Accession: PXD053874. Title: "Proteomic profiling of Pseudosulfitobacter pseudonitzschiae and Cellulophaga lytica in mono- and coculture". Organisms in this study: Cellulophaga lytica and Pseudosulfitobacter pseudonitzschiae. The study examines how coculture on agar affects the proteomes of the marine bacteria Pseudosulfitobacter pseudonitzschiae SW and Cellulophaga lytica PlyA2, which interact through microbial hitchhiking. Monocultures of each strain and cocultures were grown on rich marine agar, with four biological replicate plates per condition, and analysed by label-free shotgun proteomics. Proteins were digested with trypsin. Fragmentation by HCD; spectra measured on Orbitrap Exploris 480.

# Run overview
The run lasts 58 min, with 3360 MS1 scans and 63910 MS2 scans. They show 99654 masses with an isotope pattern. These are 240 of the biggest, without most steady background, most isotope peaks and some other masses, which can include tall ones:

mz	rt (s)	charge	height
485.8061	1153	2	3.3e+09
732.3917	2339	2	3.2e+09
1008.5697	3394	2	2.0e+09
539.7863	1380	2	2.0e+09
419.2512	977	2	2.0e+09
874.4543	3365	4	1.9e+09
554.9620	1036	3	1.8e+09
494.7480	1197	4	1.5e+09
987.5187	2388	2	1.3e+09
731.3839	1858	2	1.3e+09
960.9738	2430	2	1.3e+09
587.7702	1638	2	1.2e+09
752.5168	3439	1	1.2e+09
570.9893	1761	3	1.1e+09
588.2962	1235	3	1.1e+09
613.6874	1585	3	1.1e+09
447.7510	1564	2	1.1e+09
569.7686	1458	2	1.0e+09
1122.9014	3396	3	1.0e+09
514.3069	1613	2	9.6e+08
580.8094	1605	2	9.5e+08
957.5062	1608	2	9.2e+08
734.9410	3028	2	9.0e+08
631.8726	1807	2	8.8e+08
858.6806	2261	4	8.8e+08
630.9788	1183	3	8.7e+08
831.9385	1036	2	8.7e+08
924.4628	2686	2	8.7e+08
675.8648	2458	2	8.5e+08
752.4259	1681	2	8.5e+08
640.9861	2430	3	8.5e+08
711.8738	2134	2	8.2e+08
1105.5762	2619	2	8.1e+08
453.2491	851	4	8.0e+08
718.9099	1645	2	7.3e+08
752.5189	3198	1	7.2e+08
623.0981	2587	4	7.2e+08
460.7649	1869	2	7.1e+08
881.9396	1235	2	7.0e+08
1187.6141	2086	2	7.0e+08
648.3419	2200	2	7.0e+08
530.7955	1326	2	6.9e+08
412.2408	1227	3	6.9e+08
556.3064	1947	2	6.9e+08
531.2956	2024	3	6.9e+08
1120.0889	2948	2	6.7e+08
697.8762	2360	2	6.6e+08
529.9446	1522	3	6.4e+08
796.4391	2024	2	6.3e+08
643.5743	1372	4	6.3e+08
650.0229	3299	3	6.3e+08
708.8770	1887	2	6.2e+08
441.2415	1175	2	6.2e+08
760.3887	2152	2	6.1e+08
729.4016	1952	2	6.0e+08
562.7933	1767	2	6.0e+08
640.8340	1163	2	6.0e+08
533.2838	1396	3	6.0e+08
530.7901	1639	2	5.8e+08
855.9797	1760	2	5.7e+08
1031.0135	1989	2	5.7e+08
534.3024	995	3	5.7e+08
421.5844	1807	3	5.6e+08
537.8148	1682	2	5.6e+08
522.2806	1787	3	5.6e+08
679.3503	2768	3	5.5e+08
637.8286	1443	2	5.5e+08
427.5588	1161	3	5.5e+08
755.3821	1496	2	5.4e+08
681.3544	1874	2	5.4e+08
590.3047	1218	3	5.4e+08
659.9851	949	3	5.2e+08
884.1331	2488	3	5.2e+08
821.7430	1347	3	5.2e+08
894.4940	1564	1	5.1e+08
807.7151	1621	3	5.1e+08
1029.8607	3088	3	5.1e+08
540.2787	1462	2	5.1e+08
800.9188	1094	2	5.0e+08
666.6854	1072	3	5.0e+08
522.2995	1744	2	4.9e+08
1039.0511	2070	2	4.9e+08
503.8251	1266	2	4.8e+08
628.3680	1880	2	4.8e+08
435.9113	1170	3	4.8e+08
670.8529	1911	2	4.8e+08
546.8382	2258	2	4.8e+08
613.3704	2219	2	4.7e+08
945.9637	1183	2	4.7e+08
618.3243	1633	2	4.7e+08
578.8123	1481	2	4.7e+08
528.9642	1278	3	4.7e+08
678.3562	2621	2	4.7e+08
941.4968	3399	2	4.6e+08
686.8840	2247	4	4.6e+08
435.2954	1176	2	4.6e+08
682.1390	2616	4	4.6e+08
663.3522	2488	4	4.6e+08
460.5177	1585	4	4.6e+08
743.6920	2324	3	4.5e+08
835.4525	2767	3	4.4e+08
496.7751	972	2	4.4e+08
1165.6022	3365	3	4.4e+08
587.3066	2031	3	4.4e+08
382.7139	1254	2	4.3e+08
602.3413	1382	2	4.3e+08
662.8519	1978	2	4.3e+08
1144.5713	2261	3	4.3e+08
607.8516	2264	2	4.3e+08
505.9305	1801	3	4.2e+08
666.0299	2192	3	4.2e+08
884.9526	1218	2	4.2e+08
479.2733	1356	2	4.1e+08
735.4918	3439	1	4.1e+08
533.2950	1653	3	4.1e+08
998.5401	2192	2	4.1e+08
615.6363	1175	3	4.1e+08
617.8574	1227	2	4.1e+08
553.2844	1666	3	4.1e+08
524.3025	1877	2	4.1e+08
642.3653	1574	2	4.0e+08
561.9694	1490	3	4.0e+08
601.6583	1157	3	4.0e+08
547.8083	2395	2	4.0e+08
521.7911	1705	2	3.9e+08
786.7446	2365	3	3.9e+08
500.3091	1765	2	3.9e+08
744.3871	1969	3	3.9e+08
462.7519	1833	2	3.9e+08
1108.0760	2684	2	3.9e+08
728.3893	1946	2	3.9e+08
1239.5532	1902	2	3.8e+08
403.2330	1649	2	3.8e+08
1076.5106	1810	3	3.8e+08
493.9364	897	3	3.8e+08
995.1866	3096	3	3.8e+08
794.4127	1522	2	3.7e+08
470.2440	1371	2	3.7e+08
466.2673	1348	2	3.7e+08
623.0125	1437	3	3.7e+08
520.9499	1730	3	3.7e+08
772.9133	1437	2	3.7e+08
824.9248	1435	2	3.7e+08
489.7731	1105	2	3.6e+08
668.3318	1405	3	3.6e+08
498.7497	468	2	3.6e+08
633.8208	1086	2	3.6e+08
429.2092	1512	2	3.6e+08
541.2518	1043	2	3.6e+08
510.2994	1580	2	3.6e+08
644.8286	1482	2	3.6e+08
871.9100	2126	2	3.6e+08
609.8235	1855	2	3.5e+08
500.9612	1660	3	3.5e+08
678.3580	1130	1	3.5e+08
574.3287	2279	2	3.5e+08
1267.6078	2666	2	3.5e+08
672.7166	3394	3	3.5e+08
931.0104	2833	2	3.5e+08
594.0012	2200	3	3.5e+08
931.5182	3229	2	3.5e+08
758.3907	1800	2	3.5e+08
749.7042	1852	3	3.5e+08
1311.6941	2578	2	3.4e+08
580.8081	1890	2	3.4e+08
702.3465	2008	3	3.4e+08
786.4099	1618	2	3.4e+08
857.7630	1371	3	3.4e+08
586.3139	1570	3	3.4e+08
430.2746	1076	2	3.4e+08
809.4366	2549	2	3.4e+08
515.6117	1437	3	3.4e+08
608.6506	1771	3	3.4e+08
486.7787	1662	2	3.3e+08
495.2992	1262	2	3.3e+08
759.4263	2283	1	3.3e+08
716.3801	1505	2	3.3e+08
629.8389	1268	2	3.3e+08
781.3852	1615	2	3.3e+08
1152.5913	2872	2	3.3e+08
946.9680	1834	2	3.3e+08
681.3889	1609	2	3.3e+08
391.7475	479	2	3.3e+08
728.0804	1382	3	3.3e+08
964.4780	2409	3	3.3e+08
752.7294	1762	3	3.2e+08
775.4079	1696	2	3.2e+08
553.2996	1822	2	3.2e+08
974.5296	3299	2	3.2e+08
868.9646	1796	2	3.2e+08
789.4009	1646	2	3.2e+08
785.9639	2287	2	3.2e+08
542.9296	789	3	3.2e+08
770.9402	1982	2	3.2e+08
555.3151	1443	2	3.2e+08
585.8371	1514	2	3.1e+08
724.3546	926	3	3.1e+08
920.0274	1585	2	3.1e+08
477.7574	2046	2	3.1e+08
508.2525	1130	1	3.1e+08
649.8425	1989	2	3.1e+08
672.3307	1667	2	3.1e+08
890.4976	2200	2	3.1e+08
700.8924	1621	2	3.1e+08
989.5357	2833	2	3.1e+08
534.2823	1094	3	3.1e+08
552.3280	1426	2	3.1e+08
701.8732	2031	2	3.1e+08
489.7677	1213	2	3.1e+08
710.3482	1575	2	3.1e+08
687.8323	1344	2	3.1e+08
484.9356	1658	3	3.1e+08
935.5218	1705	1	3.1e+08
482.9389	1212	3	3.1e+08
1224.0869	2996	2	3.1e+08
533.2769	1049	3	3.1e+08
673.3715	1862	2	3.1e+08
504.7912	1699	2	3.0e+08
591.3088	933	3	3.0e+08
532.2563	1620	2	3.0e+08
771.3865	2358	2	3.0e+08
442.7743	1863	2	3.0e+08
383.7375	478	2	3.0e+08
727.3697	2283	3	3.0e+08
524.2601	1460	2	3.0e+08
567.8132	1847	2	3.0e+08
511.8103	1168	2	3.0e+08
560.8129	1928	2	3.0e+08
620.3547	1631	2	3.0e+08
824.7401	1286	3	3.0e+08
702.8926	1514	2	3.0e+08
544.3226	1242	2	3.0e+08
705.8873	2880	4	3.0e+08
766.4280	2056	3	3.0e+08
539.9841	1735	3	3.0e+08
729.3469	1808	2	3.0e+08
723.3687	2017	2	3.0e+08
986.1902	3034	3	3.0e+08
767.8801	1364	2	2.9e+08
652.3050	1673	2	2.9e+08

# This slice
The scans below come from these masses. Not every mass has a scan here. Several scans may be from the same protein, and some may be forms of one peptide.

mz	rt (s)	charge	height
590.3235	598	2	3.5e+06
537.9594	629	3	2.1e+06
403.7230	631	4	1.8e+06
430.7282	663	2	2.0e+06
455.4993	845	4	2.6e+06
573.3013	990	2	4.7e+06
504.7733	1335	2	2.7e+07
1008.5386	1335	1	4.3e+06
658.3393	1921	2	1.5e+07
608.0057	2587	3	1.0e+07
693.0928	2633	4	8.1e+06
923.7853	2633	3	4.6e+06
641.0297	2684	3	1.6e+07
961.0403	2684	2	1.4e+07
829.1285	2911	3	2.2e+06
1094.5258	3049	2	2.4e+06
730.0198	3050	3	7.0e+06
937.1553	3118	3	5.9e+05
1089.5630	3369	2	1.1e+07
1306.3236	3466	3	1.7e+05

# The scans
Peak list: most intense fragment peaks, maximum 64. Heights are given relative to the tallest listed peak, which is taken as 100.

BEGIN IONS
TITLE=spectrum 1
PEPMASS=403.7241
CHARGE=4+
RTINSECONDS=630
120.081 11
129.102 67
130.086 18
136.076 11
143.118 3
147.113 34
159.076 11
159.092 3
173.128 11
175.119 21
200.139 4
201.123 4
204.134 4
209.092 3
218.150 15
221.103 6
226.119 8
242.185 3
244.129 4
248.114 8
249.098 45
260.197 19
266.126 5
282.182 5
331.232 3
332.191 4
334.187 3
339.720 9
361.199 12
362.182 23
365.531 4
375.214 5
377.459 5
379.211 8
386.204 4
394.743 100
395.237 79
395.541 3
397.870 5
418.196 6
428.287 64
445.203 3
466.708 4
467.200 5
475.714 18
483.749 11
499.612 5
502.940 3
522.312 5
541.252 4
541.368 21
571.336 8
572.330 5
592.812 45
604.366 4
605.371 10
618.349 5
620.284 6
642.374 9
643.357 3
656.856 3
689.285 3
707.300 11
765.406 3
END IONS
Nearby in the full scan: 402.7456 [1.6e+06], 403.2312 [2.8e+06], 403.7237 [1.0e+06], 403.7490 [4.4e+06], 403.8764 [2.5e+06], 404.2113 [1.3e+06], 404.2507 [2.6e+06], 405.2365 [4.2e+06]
Call: DALKPHRGELYNAK - 0.90
Ion assignments:
| m/z | ion |
|---|---|
| 129.10 | y_1-18 |
| 592.81 | y_10^2+ |
| 147.11 | y_1 |
| 130.09 | y_1-17 |
| 218.15 | y_2 |
| 159.08 | a_2 |
| 136.08 | imm Y |
| 499.61 | y_13^3+ |
| 332.19 | y_3 |
| 201.12 | y_2-17 |
| 200.14 | y_2-18 |
| 395.54 | y_10^3+ |
| 656.86 | y_11^2+ |

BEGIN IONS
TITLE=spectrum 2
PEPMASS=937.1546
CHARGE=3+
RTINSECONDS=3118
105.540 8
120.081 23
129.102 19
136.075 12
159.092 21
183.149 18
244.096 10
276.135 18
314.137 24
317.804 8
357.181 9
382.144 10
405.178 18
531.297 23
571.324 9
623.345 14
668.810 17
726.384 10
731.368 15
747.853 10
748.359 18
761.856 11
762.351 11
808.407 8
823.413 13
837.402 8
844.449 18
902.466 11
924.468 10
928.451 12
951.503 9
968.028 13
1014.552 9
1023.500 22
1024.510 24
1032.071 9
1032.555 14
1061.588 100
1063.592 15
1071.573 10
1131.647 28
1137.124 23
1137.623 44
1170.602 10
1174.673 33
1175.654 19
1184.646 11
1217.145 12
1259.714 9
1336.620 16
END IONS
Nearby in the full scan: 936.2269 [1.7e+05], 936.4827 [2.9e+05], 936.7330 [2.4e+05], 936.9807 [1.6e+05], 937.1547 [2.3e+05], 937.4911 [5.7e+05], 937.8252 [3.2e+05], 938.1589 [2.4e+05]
Call: FQEVKNNYPTDWLLPVELYELAK - 0.90
Ion assignments:
| m/z | ion |
|---|---|
| 1061.59 | y_9 |
| 1174.67 | y_10 |
| 1024.51 | b_8 iso1 |
| 314.14 | int. PTD |
| 531.30 | y_9^2+ |
| 120.08 | imm F |
| 1023.50 | b_8 |
| 159.09 | imm W |
| 129.10 | y_1-18 |
| 276.14 | b_2 |
| 405.18 | b_3 |
| 668.81 | b_11^2+ |
| 1336.62 | b_11 |
| 731.37 | int. PVELYE |
| 623.35 | y_5 |
| 1032.56 | y_17^2+ |
| 136.08 | imm Y |
| 762.35 | b_12^2+ iso1 |
| 761.86 | b_12^2+ |
| 726.38 | int. PTDWLL |
| 357.18 | int. QEV |

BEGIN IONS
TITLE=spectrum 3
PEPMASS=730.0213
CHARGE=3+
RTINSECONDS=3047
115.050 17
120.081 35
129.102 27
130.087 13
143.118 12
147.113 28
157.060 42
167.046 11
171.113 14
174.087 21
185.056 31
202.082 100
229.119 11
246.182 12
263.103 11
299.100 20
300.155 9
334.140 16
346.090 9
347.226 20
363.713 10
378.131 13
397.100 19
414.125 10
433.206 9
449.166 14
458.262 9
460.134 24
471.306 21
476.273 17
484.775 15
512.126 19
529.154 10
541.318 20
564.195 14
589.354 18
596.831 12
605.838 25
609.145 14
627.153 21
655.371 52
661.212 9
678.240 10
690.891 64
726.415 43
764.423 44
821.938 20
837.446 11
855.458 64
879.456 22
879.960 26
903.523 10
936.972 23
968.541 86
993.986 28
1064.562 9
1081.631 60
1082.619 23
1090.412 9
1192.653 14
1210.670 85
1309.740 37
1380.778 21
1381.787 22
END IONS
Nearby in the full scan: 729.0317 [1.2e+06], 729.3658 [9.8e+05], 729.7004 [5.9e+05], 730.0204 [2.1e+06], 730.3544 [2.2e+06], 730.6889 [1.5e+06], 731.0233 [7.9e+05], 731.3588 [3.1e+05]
Call: SNNDDDFAVEIIEHLETVK - 0.99
Ion assignments:
| m/z | ion |
|---|---|
| 202.08 | b_2 |
| 968.54 | y_8 |
| 1210.67 | y_10 |
| 855.46 | y_7 |
| 690.89 | y_12^2+ |
| 1081.63 | y_9 |
| 655.37 | y_11^2+ |
| 764.42 | y_13^2+ |
| 726.42 | y_6 |
| 1309.74 | y_11 |
| 120.08 | imm F |
| 185.06 | b_2-17 |
| 147.11 | y_1 |
| 993.99 | y_17^2+ |
| 129.10 | y_1-18 |
| 879.96 | y_15^2+ iso1 |
| 605.84 | y_10^2+ |
| 460.13 | int. NDDD |
| 936.97 | y_16^2+ |
| 1381.79 | y_12 iso1 |
| 879.46 | y_15^2+ |
| 1380.78 | y_12 |
| 174.09 | a_2 |
| 541.32 | y_9^2+ |
| 821.94 | y_14^2+ |
| 347.23 | y_3 |
| 299.10 | b_3-17 |
| 589.35 | y_5 |
| 476.27 | y_4 |
| 334.14 | int. DFA |
| 484.78 | y_8^2+ |
| 1192.65 | y_10-18 |
| 171.11 | int. AV |
| 449.17 | int. DDFA |
| 378.13 | int. DDF |
| 130.09 | y_1-17 |
| 596.83 | y_10-18^2+ |
| 143.12 | int. AV-28 |
| 246.18 | y_2 |
| 837.45 | y_7-18 |
| 263.10 | int. DF |
| 229.12 | int. VE |
| 414.13 | b_4-17 |
| 363.71 | y_6^2+ |
| 529.15 | b_5-17 |
| 458.26 | y_4-18 |
| 300.16 | int. AVE |
| 346.09 | int. DDD |
| 661.21 | b_6 |
| 433.21 | int. DFAV |

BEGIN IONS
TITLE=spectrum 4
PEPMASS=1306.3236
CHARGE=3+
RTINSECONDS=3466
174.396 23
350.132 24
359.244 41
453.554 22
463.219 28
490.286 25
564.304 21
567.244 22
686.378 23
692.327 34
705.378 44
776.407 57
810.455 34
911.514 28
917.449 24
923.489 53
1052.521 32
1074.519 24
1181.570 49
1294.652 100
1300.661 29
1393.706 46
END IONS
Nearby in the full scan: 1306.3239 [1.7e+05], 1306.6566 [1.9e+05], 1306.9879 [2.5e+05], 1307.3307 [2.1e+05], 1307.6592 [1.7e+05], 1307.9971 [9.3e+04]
Call: SFDITQPQPQLFVTPDFAYLSQVLEEFANTMALR - 0.90
Ion assignments:
| m/z | ion |
|---|---|
| 1294.65 | y_11 |
| 776.41 | y_7 |
| 923.49 | y_8 |
| 1181.57 | y_10 |
| 1393.71 | y_12 |
| 705.38 | y_6 |
| 359.24 | y_3 |
| 692.33 | b_6 |
| 1052.52 | y_9 |
| 1300.66 | precursor-17^3+ |
| 463.22 | b_4 |
| 490.29 | y_4 |
| 350.13 | b_3 |
| 917.45 | b_8 |

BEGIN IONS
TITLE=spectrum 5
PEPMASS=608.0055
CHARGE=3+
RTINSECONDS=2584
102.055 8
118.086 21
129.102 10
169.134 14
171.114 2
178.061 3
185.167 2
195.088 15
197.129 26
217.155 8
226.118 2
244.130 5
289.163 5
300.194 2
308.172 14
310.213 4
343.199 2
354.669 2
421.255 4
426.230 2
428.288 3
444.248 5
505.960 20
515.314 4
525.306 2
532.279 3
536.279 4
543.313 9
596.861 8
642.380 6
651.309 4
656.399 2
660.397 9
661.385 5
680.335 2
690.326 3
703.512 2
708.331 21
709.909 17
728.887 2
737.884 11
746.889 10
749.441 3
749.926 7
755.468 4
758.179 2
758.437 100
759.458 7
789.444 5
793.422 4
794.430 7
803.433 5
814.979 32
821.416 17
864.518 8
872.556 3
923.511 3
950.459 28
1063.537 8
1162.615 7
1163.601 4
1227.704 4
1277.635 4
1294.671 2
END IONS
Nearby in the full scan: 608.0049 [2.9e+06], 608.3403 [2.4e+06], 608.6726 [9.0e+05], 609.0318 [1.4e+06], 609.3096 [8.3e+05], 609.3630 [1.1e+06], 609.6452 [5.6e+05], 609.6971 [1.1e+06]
Call: GHLIDDGLELVDKSLVV - 0.99
Ion assignments:
| m/z | ion |
|---|---|
| 950.46 | b_9 |
| 118.09 | y_1 |
| 708.33 | b_7 |
| 821.42 | b_8 |
| 195.09 | b_2 |
| 308.17 | b_3 |
| 737.88 | b_14-18^2+ |
| 746.89 | b_14^2+ |
| 660.40 | y_6 |
| 543.31 | y_15^3+ |
| 1063.54 | b_10 |
| 217.16 | y_2 |
| 102.06 | imm E |
| 794.43 | b_15-18^2+ |
| 759.46 | y_7 |
| 1162.62 | b_11 |
| 642.38 | y_6-18 |
| 444.25 | int. DKSL |
| 803.43 | b_15^2+ |
| 651.31 | b_6 |
| 1277.64 | b_12 |
| 421.26 | b_4 |
| 793.42 | a_8 |
| 536.28 | b_5 |
| 428.29 | int. KSLV |
| 690.33 | b_7-18 |
| 872.56 | y_8 |
| 532.28 | b_10^2+ |
| 343.20 | int. VDK |
| 300.19 | int. SLV |
| 354.67 | b_7^2+ |
| 680.34 | a_7 |

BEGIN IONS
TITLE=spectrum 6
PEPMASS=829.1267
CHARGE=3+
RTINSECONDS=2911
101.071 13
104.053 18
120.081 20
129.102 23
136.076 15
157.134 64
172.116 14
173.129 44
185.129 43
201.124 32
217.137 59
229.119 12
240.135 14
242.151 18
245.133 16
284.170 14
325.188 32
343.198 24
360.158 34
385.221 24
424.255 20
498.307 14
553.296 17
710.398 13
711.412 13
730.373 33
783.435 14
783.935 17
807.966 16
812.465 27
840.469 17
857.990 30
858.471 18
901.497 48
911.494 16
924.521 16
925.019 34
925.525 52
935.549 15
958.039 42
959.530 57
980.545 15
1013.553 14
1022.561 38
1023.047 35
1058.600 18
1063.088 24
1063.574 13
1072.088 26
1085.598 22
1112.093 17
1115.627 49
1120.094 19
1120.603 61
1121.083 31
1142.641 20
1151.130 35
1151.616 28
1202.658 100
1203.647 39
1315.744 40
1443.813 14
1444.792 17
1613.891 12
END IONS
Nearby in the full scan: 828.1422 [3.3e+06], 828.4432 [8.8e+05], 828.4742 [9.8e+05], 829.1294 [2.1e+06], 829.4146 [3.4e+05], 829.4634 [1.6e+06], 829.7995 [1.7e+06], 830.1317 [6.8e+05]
Call: ALGTVELSTGLQISGVFTNVLTHK - 0.99
Ion assignments:
| m/z | ion |
|---|---|
| 1202.66 | y_11 |
| 157.13 | a_2 |
| 959.53 | y_8 |
| 1115.63 | y_10 |
| 901.50 | y_17^2+ |
| 173.13 | int. TV-28 |
| 185.13 | b_2 |
| 958.04 | y_18^2+ |
| 1315.74 | y_12 |
| 1022.56 | y_19^2+ |
| 1151.13 | y_22^2+ |
| 325.19 | b_4-18 |
| 201.12 | int. TV |
| 857.99 | y_16^2+ |
| 812.47 | y_7 |
| 1072.09 | y_20^2+ |
| 385.22 | y_3 |
| 343.20 | b_4 |
| 1063.09 | y_20-18^2+ |
| 129.10 | y_1-18 |
| 424.26 | b_5-18 |
| 120.08 | imm F |
| 1058.60 | y_9 |
| 242.15 | b_3 |
| 553.30 | b_6-18 |
| 911.49 | b_10-18 |
| 1013.55 | y_19-18^2+ |
| 1443.81 | y_13 |
| 498.31 | y_4 |
| 284.17 | y_2 |
| 1063.57 | y_20-17^2+ |
| 711.41 | y_6 |
| 101.07 | imm Q |
| 1613.89 | y_15 |
| 229.12 | int. VE |

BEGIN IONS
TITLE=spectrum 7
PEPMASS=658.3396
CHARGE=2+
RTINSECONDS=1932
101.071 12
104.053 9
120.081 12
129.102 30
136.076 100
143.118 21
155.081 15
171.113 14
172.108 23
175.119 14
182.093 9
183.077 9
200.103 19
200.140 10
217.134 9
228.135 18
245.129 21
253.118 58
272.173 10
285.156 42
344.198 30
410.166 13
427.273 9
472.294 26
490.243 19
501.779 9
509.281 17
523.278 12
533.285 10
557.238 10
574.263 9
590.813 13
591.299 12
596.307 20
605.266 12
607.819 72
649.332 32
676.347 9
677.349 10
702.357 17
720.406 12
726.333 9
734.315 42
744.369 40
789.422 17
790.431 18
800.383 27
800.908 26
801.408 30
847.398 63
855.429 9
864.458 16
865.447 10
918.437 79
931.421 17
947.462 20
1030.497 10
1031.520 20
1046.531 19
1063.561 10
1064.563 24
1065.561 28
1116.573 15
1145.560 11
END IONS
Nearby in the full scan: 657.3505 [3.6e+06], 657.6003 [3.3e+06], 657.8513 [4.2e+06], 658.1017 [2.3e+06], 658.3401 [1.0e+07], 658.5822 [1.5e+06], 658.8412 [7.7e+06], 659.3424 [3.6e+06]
Call: GINLAIEDMSPR - 0.99
Ion assignments:
| m/z | ion |
|---|---|
| 918.44 | y_8 |
| 847.40 | y_7 |
| 734.32 | y_6 |
| 285.16 | b_3 |
| 649.33 | precursor-18^2+ |
| 143.12 | a_2 |
| 1031.52 | y_9 |
| 490.24 | y_4 |
| 175.12 | y_1 |
| 171.11 | b_2 |
| 605.27 | y_5 |
| 1145.56 | y_10 |
| 272.17 | y_2 |
| 104.05 | imm M |

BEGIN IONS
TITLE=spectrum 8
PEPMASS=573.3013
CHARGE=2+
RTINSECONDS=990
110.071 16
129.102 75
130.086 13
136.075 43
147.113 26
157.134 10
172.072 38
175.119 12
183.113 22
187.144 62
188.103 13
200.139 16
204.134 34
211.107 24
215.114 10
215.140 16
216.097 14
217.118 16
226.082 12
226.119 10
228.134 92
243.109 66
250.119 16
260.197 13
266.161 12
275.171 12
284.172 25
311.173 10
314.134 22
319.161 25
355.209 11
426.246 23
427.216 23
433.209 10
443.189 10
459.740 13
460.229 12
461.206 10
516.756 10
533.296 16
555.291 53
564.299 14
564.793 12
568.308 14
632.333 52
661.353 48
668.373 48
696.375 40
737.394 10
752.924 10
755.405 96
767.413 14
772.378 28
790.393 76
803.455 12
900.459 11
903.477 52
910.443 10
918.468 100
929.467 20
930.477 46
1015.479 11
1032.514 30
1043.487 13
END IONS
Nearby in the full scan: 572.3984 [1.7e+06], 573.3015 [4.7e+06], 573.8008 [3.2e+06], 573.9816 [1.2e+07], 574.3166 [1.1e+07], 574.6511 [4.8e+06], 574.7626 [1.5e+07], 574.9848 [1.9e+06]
Call: LNYSIEAAHK - 0.99
Ion assignments:
| m/z | ion |
|---|---|
| 918.47 | y_8 |
| 755.41 | y_7 |
| 228.13 | b_2 |
| 129.10 | y_1-18 |
| 555.29 | y_5 |
| 668.37 | y_6 |
| 136.08 | imm Y |
| 1032.51 | y_9 |
| 147.11 | y_1 |
| 284.17 | y_2 |
| 211.11 | b_2-17 |
| 426.25 | y_4 |
| 110.07 | imm H |
| 200.14 | a_2 |
| 564.30 | precursor-18^2+ |
| 130.09 | y_1-17 |
| 459.74 | y_8^2+ |
| 266.16 | y_2-18 |
| 564.79 | precursor-17^2+ |
| 355.21 | y_3 |
| 900.46 | y_8-18 |
| 1015.48 | y_9-17 |
| 461.21 | b_4-17 |
| 516.76 | y_9^2+ |
| 737.39 | y_7-18 |

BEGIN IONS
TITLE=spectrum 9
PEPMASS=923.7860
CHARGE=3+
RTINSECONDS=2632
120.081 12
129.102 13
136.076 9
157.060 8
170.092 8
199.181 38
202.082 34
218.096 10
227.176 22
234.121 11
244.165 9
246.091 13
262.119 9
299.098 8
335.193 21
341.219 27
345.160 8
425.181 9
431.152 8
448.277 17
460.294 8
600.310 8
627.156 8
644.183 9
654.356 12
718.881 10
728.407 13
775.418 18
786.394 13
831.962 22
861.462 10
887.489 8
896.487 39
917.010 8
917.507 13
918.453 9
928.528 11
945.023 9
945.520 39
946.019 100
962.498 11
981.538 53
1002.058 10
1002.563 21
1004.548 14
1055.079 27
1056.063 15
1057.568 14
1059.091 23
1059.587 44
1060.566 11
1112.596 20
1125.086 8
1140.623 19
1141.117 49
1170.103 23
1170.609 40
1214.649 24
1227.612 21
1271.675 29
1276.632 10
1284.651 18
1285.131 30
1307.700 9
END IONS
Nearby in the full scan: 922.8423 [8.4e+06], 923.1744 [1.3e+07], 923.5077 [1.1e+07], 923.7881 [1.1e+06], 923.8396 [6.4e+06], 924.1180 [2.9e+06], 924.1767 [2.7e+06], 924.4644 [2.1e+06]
Compared with scan 3, this peptide measures about 581.29 Da heavier. Recurring here: scan 3's b_2. Shifted by that mass, divided by the ion's charge: that scan's y_1 to 728.41 (y_6 here), y_3 to 928.53 (y_8 here), y_4 to 1057.57 (y_9 here), y_6 to 1307.70 (y_11 here), y_6^2+ to 654.36 (y_11^2+ here).
Call: SNNDDDFAVEIIEHLETVKQNNPK - 0.99
Ion assignments:
| m/z | ion |
|---|---|
| 946.02 | y_16^2+ |
| 981.54 | y_17^2+ |
| 1170.61 | y_20^2+ iso1 |
| 896.49 | y_15^2+ |
| 199.18 | int. II-28 |
| 202.08 | b_2 |
| 1055.08 | y_18^2+ |
| 1170.10 | y_20^2+ |
| 227.18 | int. II |
| 831.96 | y_14^2+ |
| 1227.61 | y_21^2+ |
| 1112.60 | y_19^2+ |
| 775.42 | y_13^2+ |
| 1284.65 | y_22^2+ |
| 1057.57 | y_9 |
| 129.10 | y_1-18 |
| 728.41 | y_6 |
| 120.08 | imm F |
| 654.36 | y_11^2+ |
| 928.53 | y_8 |
| 718.88 | y_12^2+ |
| 244.17 | y_2 |
| 644.18 | b_6-17 |
| 1307.70 | y_11 |
| 431.15 | b_4 |
| 600.31 | y_5 |
| 887.49 | y_15-18^2+ |
| 299.10 | b_3-17 |

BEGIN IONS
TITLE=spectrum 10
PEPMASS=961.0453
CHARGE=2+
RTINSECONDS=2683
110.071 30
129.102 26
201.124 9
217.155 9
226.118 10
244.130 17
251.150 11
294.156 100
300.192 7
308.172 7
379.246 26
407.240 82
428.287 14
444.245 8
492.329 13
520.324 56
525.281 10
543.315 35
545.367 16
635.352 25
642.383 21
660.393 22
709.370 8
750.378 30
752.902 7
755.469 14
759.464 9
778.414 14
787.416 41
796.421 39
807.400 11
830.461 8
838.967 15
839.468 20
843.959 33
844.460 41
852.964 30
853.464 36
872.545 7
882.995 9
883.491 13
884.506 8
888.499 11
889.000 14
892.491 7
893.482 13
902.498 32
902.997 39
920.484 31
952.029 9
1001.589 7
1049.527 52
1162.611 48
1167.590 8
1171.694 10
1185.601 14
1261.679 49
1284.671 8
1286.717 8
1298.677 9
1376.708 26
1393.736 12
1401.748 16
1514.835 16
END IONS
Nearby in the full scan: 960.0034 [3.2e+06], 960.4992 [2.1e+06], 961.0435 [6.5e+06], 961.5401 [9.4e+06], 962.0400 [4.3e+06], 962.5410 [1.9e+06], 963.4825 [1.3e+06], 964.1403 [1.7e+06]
Compared with scan 5, the neutral mass is about 99.08 Da heavier. Recurring here: scan 5's y_2, y_6, y_7 and y_8. Moved by the same mass: that scan's b_4 to 520.32 (b_5 here), b_5 to 635.35 (b_6 here), b_6 to 750.38 (b_7 here), b_7 to 807.40 (b_8 here), b_8 to 920.48 (b_9 here).
Call: VGHLIDDGLELVDKSLVV - 0.90
Ion assignments:
| m/z | ion |
|---|---|
| 294.16 | b_3 |
| 407.24 | b_4 |
| 520.32 | b_5 |
| 1049.53 | b_10 |
| 1261.68 | b_12 |
| 1162.61 | b_11 |
| 787.42 | b_15-18^2+ |
| 844.46 | b_16-18^2+ iso1 |
| 903.00 | b_17^2+ iso1 |
| 796.42 | b_15^2+ |
| 853.46 | b_16^2+ iso1 |
| 843.96 | b_16-18^2+ |
| 902.50 | b_17^2+ |
| 920.48 | b_9 |
| 750.38 | b_7 |
| 852.96 | b_16^2+ |
| 110.07 | imm H |
| 1376.71 | b_13 |
| 379.25 | a_4 |
| 129.10 | a_2 |
| 635.35 | b_6 |
| 660.39 | y_6 |
| 642.38 | y_6-18 |
| 244.13 | int. DK |
| 1401.75 | y_13 |
| 1514.84 | y_14 |
| 545.37 | y_5 |
| 428.29 | int. KSLV |
| 883.49 | y_16^2+ iso1 |
| 492.33 | a_5 |
| 251.15 | int. HL |
| 807.40 | b_8 |
| 1171.69 | y_11 |
| 883.00 | y_16^2+ |
| 217.16 | y_2 |
| 952.03 | precursor-18^2+ |
| 759.46 | y_7 |
| 201.12 | int. SL |
| 444.25 | int. DKSL |
| 1286.72 | y_12 |
| 872.55 | y_8 |
| 752.90 | b_14^2+ |
| 308.17 | int. GHL |
| 892.49 | a_9 |
| 300.19 | int. SLV |
| 1001.59 | y_9 |

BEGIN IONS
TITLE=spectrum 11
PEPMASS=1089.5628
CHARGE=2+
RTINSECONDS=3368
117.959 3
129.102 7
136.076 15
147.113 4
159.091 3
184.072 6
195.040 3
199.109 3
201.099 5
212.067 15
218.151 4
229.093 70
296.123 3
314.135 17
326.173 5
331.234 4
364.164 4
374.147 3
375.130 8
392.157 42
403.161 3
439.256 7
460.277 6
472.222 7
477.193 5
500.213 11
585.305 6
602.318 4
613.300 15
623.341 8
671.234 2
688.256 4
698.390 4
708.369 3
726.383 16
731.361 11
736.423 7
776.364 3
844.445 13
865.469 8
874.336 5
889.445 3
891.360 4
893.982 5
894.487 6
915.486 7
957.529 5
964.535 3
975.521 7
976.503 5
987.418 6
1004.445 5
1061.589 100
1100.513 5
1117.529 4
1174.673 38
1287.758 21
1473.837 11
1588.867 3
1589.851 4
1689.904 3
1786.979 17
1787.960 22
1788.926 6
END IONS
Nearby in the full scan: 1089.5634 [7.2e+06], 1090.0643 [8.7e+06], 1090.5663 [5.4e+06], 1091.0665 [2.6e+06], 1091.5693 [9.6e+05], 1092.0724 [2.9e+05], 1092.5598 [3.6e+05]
Compared with scan 2, the neutral mass is about 631.33 Da lighter. The peaks in common include scan 2's y_5, y_9 and y_10.
Call: NNYPTDWLLPVELYELAK - 0.99
Ion assignments:
| m/z | ion |
|---|---|
| 1061.59 | y_9 |
| 229.09 | b_2 |
| 392.16 | b_3 |
| 1174.67 | y_10 |
| 1287.76 | y_11 |
| 1786.98 | y_15 |
| 314.14 | int. PTD |
| 726.38 | int. PTDWLL |
| 613.30 | int. PTDWL |
| 212.07 | b_2-17 |
| 136.08 | imm Y |
| 1473.84 | y_12 |
| 500.21 | int. PTDW |
| 731.36 | int. PVELYE |
| 375.13 | b_3-17 |
| 623.34 | y_5 |
| 865.47 | y_7 |
| 975.52 | y_16^2+ |
| 129.10 | y_1-18 |
| 439.26 | int. LPVE |
| 736.42 | y_6 |
| 894.49 | y_15^2+ iso1 |
| 987.42 | b_8-17 |
| 460.28 | y_4 |
| 326.17 | int. PVE |
| 201.10 | a_2 |
| 1100.51 | b_9-17 |
| 1004.45 | b_8 |
| 893.98 | y_15^2+ |
| 874.34 | b_7-17 |
| 891.36 | b_7 |
| 364.16 | a_3 |
| 1117.53 | b_9 |
| 218.15 | y_2 |
| 147.11 | y_1 |
| 331.23 | y_3 |
| 602.32 | int. PVELY |
| 688.26 | b_6-17 |
| 296.12 | int. PTD-18 |
| 159.09 | imm W |
| 1689.90 | y_14 |
| 199.11 | int. PT |
| 1588.87 | y_13 |
| 403.16 | int. TDW |
| 964.54 | y_8 |
| 374.15 | b_3-18 |

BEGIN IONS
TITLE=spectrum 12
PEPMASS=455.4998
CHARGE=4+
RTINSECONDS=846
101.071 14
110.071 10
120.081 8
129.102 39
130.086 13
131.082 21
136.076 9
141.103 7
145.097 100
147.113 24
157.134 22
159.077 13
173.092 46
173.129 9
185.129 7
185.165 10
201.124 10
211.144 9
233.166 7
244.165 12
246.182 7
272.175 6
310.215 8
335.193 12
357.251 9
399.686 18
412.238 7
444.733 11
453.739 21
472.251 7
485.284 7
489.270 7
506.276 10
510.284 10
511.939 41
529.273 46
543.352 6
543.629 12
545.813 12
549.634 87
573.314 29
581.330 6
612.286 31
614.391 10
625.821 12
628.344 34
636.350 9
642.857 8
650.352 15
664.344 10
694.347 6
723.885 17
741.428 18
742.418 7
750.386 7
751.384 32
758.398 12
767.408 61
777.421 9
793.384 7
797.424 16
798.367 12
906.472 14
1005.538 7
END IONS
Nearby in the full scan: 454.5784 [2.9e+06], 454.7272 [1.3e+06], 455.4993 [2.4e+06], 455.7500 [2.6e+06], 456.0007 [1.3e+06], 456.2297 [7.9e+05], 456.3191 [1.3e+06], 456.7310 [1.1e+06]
Call: TALSYREKELVGHSTK - 0.99
Ion assignments:
| m/z | ion |
|---|---|
| 145.10 | a_2 |
| 549.63 | y_14^3+ |
| 767.41 | y_13^2+ |
| 173.09 | b_2 |
| 529.27 | y_5 |
| 511.94 | y_13^3+ |
| 129.10 | y_1-18 |
| 628.34 | y_6 |
| 573.31 | y_15^3+ |
| 147.11 | y_1 |
| 157.13 | int. AL-28 |
| 741.43 | y_7 |
| 723.89 | y_12^2+ |
| 130.09 | y_1-17 |
| 335.19 | y_3 |
| 758.40 | y_13-18^2+ |
| 110.07 | imm H |
| 201.12 | int. LS |
| 136.08 | imm Y |
| 173.13 | int. LS-28 |
| 185.13 | int. AL |
| 472.25 | y_4 |

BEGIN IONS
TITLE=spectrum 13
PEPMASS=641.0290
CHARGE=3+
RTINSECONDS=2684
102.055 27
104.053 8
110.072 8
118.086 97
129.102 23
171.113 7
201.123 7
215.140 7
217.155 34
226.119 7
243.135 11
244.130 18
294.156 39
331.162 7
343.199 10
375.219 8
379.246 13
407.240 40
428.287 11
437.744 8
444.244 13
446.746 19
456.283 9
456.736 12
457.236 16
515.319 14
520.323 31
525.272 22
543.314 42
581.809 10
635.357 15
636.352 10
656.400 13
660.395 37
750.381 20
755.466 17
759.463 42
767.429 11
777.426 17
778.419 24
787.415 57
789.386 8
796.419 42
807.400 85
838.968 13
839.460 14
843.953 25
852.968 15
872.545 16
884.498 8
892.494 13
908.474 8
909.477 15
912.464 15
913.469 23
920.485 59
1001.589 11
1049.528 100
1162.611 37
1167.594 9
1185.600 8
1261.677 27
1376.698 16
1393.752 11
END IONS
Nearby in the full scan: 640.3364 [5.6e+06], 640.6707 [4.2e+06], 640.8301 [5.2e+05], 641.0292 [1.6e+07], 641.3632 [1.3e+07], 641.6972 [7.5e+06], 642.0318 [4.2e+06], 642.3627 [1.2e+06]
The same neutral mass as scan 10, in a different charge state and at about the same time. Recurring here: scan 10's b_13, b_15^2+, b_16^2+, y_2, y_6, y_7, y_8 and y_9.
Call: VGHLIDDGLELVDKSLVV - 0.99
Ion assignments:
| m/z | ion |
|---|---|
| 1049.53 | b_10 |
| 118.09 | y_1 |
| 807.40 | b_8 |
| 920.49 | b_9 |
| 787.42 | b_15-18^2+ |
| 543.31 | y_15^3+ |
| 796.42 | b_15^2+ |
| 759.46 | y_7 |
| 407.24 | b_4 |
| 294.16 | b_3 |
| 1162.61 | b_11 |
| 660.40 | y_6 |
| 217.16 | y_2 |
| 520.32 | b_5 |
| 102.06 | imm E |
| 1261.68 | b_12 |
| 843.95 | b_16-18^2+ |
| 129.10 | a_2 |
| 525.27 | b_10^2+ |
| 750.38 | b_7 |
| 244.13 | int. DK |
| 872.55 | y_8 |
| 1376.70 | b_13 |
| 852.97 | b_16^2+ |
| 635.36 | b_6 |
| 379.25 | a_4 |
| 444.24 | int. DKSL |
| 892.49 | a_9 |
| 243.14 | int. LE |
| 1001.59 | y_9 |
| 428.29 | int. KSLV |
| 343.20 | int. VDK |
| 581.81 | b_11^2+ |
| 456.28 | int. LVDK |
| 110.07 | imm H |
| 789.39 | b_8-18 |
| 215.14 | int. LE-28 |
| 201.12 | int. SL |
| 171.11 | int. GL |
| 331.16 | int. DKS |

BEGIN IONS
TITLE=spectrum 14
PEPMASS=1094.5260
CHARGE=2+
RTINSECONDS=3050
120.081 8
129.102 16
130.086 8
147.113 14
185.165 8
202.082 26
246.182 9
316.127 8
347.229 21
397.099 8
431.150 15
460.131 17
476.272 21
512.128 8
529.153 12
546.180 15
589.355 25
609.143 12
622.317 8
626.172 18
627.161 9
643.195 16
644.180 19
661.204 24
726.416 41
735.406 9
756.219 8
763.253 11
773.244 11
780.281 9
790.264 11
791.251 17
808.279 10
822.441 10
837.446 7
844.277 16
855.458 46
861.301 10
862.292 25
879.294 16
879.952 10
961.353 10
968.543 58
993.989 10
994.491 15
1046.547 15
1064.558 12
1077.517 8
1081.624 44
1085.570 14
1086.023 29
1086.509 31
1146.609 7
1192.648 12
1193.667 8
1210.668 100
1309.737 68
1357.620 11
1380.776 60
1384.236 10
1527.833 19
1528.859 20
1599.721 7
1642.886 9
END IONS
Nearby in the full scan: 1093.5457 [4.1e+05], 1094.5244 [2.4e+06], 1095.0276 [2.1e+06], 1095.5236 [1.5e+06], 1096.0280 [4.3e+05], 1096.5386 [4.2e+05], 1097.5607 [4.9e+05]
Same neutral mass as scan 3, in a different charge state and at about the same time. The peaks in common include scan 3's y_6, y_7, y_8, y_9, y_10, y_11, y_12 and y_17^2+.
Call: SNNDDDFAVEIIEHLETVK - 0.99
Ion assignments:
| m/z | ion |
|---|---|
| 1210.67 | y_10 |
| 1309.74 | y_11 |
| 1380.78 | y_12 |
| 968.54 | y_8 |
| 855.46 | y_7 |
| 1081.62 | y_9 |
| 726.42 | y_6 |
| 202.08 | b_2 |
| 862.29 | b_8-17 |
| 589.36 | y_5 |
| 661.20 | b_6 |
| 476.27 | y_4 |
| 347.23 | y_3 |
| 644.18 | b_6-17 |
| 1527.83 | y_13 |
| 791.25 | b_7-17 |
| 460.13 | int. NDDD |
| 129.10 | y_1-18 |
| 643.20 | b_6-18 |
| 994.49 | y_17^2+ iso1 |
| 431.15 | b_4 |
| 546.18 | b_5 |
| 147.11 | y_1 |
| 529.15 | b_5-17 |
| 1192.65 | y_10-18 |
| 790.26 | b_7-18 |
| 961.35 | b_9-17 |
| 861.30 | b_8-18 |
| 993.99 | y_17^2+ |
| 808.28 | b_7 |
| 1642.89 | y_14 |
| 780.28 | a_7 |
| 246.18 | y_2 |
| 316.13 | b_3 |
| 130.09 | y_1-17 |
| 120.08 | imm F |
| 837.45 | y_7-18 |

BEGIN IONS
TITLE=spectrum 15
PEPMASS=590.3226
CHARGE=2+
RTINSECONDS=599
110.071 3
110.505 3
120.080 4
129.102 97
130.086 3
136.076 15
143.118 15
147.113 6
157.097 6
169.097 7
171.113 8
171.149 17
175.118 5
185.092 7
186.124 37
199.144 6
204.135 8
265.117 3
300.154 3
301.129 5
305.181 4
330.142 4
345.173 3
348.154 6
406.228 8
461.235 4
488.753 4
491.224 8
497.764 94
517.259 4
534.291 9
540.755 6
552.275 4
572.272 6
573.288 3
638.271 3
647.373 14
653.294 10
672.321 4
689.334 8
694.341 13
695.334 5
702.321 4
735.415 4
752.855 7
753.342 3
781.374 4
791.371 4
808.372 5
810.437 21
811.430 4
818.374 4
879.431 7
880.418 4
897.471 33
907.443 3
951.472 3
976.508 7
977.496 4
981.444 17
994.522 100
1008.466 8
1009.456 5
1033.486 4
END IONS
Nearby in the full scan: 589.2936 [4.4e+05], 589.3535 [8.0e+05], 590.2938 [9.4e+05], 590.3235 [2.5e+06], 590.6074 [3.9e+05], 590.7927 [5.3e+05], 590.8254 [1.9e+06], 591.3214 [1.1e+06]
Call: GKPSYIQTTGK - 0.99
Ion assignments:
| m/z | ion |
|---|---|
| 994.52 | y_9 |
| 129.10 | y_1-18 |
| 497.76 | y_9^2+ |
| 186.12 | b_2 |
| 897.47 | y_8 |
| 810.44 | y_7 |
| 136.08 | imm Y |
| 647.37 | y_6 |
| 534.29 | y_5 |
| 204.14 | y_2 |
| 406.23 | y_4 |
| 976.51 | b_9 |
| 169.10 | b_2-17 |
| 185.09 | int. PS |
| 147.11 | y_1 |
| 348.15 | int. PSY |
| 157.10 | int. PS-28 |
| 977.50 | y_9-17 |
| 305.18 | y_3 |
| 517.26 | y_5-17 |
| 130.09 | y_1-17 |
Probable second peptide in the scan: VVYEHYQNK, 2+, precursor 590.30. Ions: b_2 199.14, y_4 552.28, y_5 689.33, b_6 791.37, y_7 981.44

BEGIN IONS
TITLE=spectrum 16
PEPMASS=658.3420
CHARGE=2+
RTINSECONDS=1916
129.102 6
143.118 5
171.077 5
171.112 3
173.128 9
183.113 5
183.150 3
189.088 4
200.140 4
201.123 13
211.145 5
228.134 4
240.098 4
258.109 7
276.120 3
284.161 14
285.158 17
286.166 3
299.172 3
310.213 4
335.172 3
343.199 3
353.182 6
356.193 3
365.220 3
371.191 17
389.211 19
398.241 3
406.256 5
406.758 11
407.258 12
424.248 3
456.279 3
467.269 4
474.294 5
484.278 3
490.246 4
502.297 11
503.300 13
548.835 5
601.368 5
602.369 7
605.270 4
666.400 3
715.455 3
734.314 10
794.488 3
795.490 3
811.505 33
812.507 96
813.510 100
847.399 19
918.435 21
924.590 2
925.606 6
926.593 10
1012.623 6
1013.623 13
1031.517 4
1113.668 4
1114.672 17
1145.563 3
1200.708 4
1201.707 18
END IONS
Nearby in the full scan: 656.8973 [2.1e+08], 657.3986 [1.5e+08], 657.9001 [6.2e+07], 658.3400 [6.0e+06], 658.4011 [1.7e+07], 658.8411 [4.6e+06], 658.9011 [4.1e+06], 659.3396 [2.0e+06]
Same precursor as scan 7 and at about the same time. Recurring here: scan 7's b_3, y_4, y_5, y_6, y_7, y_8, y_9 and y_10.
Call: GINLAIEDMSPR - 0.90
Ion assignments:
| m/z | ion |
|---|---|
| 918.44 | y_8 |
| 847.40 | y_7 |
| 285.16 | b_3 |
| 734.31 | y_6 |
| 143.12 | a_2 |
| 490.25 | y_4 |
| 605.27 | y_5 |
| 1031.52 | y_9 |
| 1145.56 | y_10 |
| 398.24 | b_4 |
| 171.11 | b_2 |
Probable second peptide in the scan: ISTSLPLVIGGQK, 2+, precursor 656.90. Ions: b_2 201.12, y_5 502.30, y_6 601.37, y_8 811.51, y_9 924.59

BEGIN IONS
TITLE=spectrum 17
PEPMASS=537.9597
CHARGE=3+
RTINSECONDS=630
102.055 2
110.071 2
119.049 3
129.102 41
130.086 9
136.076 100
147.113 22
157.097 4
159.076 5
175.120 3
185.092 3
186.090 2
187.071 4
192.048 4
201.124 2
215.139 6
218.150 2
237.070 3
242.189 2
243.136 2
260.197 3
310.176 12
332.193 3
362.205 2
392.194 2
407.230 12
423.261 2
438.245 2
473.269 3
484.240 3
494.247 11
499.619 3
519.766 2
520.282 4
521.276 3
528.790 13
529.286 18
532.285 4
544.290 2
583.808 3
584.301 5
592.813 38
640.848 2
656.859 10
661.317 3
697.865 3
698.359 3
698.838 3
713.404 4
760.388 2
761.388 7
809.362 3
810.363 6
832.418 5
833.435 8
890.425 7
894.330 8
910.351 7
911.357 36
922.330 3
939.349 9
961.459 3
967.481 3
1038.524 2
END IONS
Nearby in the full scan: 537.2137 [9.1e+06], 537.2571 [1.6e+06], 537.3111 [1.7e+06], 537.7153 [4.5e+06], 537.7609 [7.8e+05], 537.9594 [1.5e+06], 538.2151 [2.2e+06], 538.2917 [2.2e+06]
Same neutral mass as scan 1, at another charge and at about the same time. The peaks in common include scan 1's y_1, y_2, y_3, y_10^2+, y_11^2+ and y_13^3+.
Call: DALKPHRGELYNAK - 0.99
Ion assignments:
| m/z | ion |
|---|---|
| 136.08 | imm Y |
| 129.10 | y_1-18 |
| 592.81 | y_10^2+ |
| 147.11 | y_1 |
| 656.86 | y_11^2+ |
| 130.09 | y_1-17 |
| 215.14 | int. EL-28 |
| 584.30 | y_10-17^2+ |
| 159.08 | a_2 |
| 187.07 | b_2 |
| 713.40 | y_12^2+ |
| 532.29 | precursor-17^3+ |
| 499.62 | y_13^3+ |
| 332.19 | y_3 |
| 697.87 | b_12^2+ |
| 583.81 | y_10-18^2+ |
| 243.14 | int. EL |
| 102.06 | imm E |
| 218.15 | y_2 |
| 640.85 | b_11^2+ |
| 438.25 | b_8^2+ |
| 242.19 | int. LK |
| 544.29 | y_9^2+ |
| 110.07 | imm H |
| 201.12 | y_2-17 |

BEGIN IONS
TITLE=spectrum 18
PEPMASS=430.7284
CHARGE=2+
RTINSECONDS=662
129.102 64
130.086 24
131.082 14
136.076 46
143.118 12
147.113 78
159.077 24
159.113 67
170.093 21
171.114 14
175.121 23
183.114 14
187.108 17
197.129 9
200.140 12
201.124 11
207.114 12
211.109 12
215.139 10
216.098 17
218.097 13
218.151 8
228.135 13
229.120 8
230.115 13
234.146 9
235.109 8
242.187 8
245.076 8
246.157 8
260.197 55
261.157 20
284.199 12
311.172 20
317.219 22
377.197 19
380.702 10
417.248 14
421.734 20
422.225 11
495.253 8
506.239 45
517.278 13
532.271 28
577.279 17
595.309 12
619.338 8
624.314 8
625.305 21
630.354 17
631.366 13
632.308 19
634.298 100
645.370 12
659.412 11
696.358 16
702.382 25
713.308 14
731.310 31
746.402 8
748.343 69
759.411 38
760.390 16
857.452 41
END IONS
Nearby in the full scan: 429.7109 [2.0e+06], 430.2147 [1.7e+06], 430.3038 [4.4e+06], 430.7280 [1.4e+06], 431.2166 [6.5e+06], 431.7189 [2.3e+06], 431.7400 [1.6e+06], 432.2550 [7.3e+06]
Call: TGGLDGVNK - 0.99
Ion assignments:
| m/z | ion |
|---|---|
| 147.11 | y_1 |
| 129.10 | y_1-18 |
| 759.41 | y_8 |
| 532.27 | y_5 |
| 702.38 | y_7 |
| 130.09 | y_1-17 |
| 159.08 | b_2 |
| 261.16 | y_2 |
| 311.17 | b_4-18 |
| 216.10 | b_3 |
| 417.25 | y_4 |
| 131.08 | a_2 |
| 645.37 | y_6 |
Probable second peptide in the scan: LNGAEMAR, 2+, precursor 431.22. Ions: y_1 175.12, b_2 228.14, y_2 246.16, y_3 377.20, y_4 506.24, y_5 577.28, y_6 634.30, y_7 748.34

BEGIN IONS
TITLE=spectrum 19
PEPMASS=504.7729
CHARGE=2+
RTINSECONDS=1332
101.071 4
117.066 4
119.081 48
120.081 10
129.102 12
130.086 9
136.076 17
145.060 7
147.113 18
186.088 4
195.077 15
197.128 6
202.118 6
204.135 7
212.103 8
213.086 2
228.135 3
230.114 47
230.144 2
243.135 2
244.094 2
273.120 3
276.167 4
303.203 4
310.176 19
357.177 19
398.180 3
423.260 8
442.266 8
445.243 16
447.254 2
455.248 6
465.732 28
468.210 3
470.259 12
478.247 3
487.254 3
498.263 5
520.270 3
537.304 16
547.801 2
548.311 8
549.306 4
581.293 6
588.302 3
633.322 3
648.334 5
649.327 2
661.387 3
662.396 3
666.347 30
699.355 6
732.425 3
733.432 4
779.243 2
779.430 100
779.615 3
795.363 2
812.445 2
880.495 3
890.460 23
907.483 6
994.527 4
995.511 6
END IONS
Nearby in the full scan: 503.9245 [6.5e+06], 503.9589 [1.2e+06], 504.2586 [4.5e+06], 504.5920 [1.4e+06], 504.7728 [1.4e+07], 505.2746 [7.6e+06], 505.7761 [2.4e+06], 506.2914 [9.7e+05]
Call: TQLENLYK - 0.99
Ion assignments:
| m/z | ion |
|---|---|
| 779.43 | y_6 |
| 230.11 | b_2 |
| 666.35 | y_5 |
| 890.46 | y_7-17 |
| 310.18 | y_2 |
| 357.18 | int. LEN |
| 147.11 | y_1 |
| 136.08 | imm Y |
| 537.30 | y_4 |
| 445.24 | y_7-18^2+ |
| 129.10 | y_1-18 |
| 470.26 | int. LENL |
| 130.09 | y_1-17 |
| 212.10 | b_2-18 |
| 423.26 | y_3 |
| 202.12 | a_2 |
| 907.48 | y_7 |
| 648.33 | y_5-18 |
| 101.07 | imm Q |
| 228.14 | int. NL |
| 243.14 | int. LE |
| 213.09 | b_2-17 |
| 244.09 | int. EN |

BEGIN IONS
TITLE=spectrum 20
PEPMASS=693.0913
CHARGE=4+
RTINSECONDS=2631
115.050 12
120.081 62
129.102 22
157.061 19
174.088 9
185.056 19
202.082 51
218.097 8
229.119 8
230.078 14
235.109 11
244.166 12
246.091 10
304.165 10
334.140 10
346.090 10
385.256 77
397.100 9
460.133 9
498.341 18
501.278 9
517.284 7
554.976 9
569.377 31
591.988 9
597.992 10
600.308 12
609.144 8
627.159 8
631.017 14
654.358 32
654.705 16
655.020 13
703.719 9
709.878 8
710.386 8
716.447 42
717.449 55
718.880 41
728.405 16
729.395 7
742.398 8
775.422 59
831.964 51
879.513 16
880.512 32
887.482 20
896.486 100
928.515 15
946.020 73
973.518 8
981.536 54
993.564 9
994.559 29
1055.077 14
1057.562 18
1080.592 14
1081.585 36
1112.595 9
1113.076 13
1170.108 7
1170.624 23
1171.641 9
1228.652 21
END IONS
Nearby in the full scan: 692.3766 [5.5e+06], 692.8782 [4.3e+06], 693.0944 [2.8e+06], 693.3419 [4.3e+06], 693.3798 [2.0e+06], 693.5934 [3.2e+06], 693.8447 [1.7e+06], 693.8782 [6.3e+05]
The same neutral mass as scan 9, at another charge and at about the same time. The peaks in common include scan 9's y_13^2+, y_14^2+, y_15^2+, y_16^2+, y_17^2+, y_18^2+, y_19^2+ and y_20^2+.
Call: SNNDDDFAVEIIEHLETVKQNNPK - 0.99
Ion assignments:
| m/z | ion |
|---|---|
| 896.49 | y_15^2+ |
| 946.02 | y_16^2+ |
| 120.08 | imm F |
| 775.42 | y_13^2+ |
| 981.54 | y_17^2+ |
| 202.08 | b_2 |
| 831.96 | y_14^2+ |
| 718.88 | y_12^2+ |
| 654.36 | y_11^2+ |
| 129.10 | y_1-18 |
| 887.48 | y_15-18^2+ |
| 185.06 | b_2-17 |
| 1057.56 | y_9 |
| 728.41 | y_6 |
| 928.52 | y_8 |
| 631.02 | y_16^3+ |
| 230.08 | int. ND |
| 1055.08 | y_18^2+ |
| 244.17 | y_2 |
| 600.31 | y_5 |
| 334.14 | int. DFA |
| 346.09 | int. DDD |
| 597.99 | y_15^3+ |
| 460.13 | int. NDDD |
| 703.72 | y_18^3+ |
| 1112.60 | y_19^2+ |
| 554.98 | y_14^3+ |
| 174.09 | a_2 |
| 229.12 | int. VE |
| 710.39 | y_12-18^2+ iso1 |
| 709.88 | y_12-18^2+ |
| 1170.11 | y_20^2+ |
| 517.28 | y_13^3+ |
Probable second peptide in the scan: GVFSNYFAIPLR, 2+, precursor 692.38. Ions: b_3 304.17, y_3 385.26, y_4 498.34, y_5 569.38, y_6 716.45, y_7 879.51, y_9 1080.59

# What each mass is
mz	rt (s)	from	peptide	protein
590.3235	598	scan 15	GKPSYIQTTGK	Phenylalanine 4-monooxygenase (F0RBQ8)
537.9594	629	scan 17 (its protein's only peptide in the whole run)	DALKPHRGELYNAK	YCII-related protein (F0R9I3) (rests on one peptide)
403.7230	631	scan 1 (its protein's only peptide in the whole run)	DALKPHRGELYNAK	YCII-related protein (F0R9I3) (rests on one peptide)
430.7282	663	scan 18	TGGLDGVNK	Phenylalanine 4-monooxygenase (F0RBQ8)
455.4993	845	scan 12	TALSYREKELVGHSTK	Phenylalanine 4-monooxygenase (F0RBQ8)
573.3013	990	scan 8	LNYSIEAAHK	Phenylalanine 4-monooxygenase (F0RBQ8)
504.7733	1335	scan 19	TQLENLYK	Phenylalanine 4-monooxygenase (F0RBQ8)
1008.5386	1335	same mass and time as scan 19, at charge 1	TQLENLYK	Phenylalanine 4-monooxygenase (F0RBQ8)
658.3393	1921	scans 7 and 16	GINLAIEDMSPR	Phenylalanine 4-monooxygenase (F0RBQ8)
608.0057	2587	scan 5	GHLIDDGLELVDKSLVV	Phenylalanine 4-monooxygenase (F0RBQ8)
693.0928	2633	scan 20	SNNDDDFAVEIIEHLETVKQNNPK	Phenylalanine 4-monooxygenase (F0RBQ8)
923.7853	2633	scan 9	SNNDDDFAVEIIEHLETVKQNNPK	Phenylalanine 4-monooxygenase (F0RBQ8)
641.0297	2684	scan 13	VGHLIDDGLELVDKSLVV	Phenylalanine 4-monooxygenase (F0RBQ8)
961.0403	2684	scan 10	VGHLIDDGLELVDKSLVV	Phenylalanine 4-monooxygenase (F0RBQ8)
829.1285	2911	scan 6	ALGTVELSTGLQISGVFTNVLTHK	Phenylalanine 4-monooxygenase (F0RBQ8)
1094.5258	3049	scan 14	SNNDDDFAVEIIEHLETVK	Phenylalanine 4-monooxygenase (F0RBQ8)
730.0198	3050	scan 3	SNNDDDFAVEIIEHLETVK	Phenylalanine 4-monooxygenase (F0RBQ8)
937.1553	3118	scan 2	FQEVKNNYPTDWLLPVELYELAK	Phenylalanine 4-monooxygenase (F0RBQ8)
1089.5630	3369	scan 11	NNYPTDWLLPVELYELAK	Phenylalanine 4-monooxygenase (F0RBQ8)
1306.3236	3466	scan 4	SFDITQPQPQLFVTPDFAYLSQVLEEFANTMALR	Phenylalanine 4-monooxygenase (F0RBQ8)

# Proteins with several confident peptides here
- Scans 2, 3, 4, 5, 6, 7, 8, 9, 10, 11, 12, 13, 14, 15, 16, 18, 19 and 20: 14 peptides of Phenylalanine 4-monooxygenase (Celly_0690, F0RBQ8). These scans cover residues 254-306, 312-362, 377-388, 493-500 and 519-583 of its 583 residues.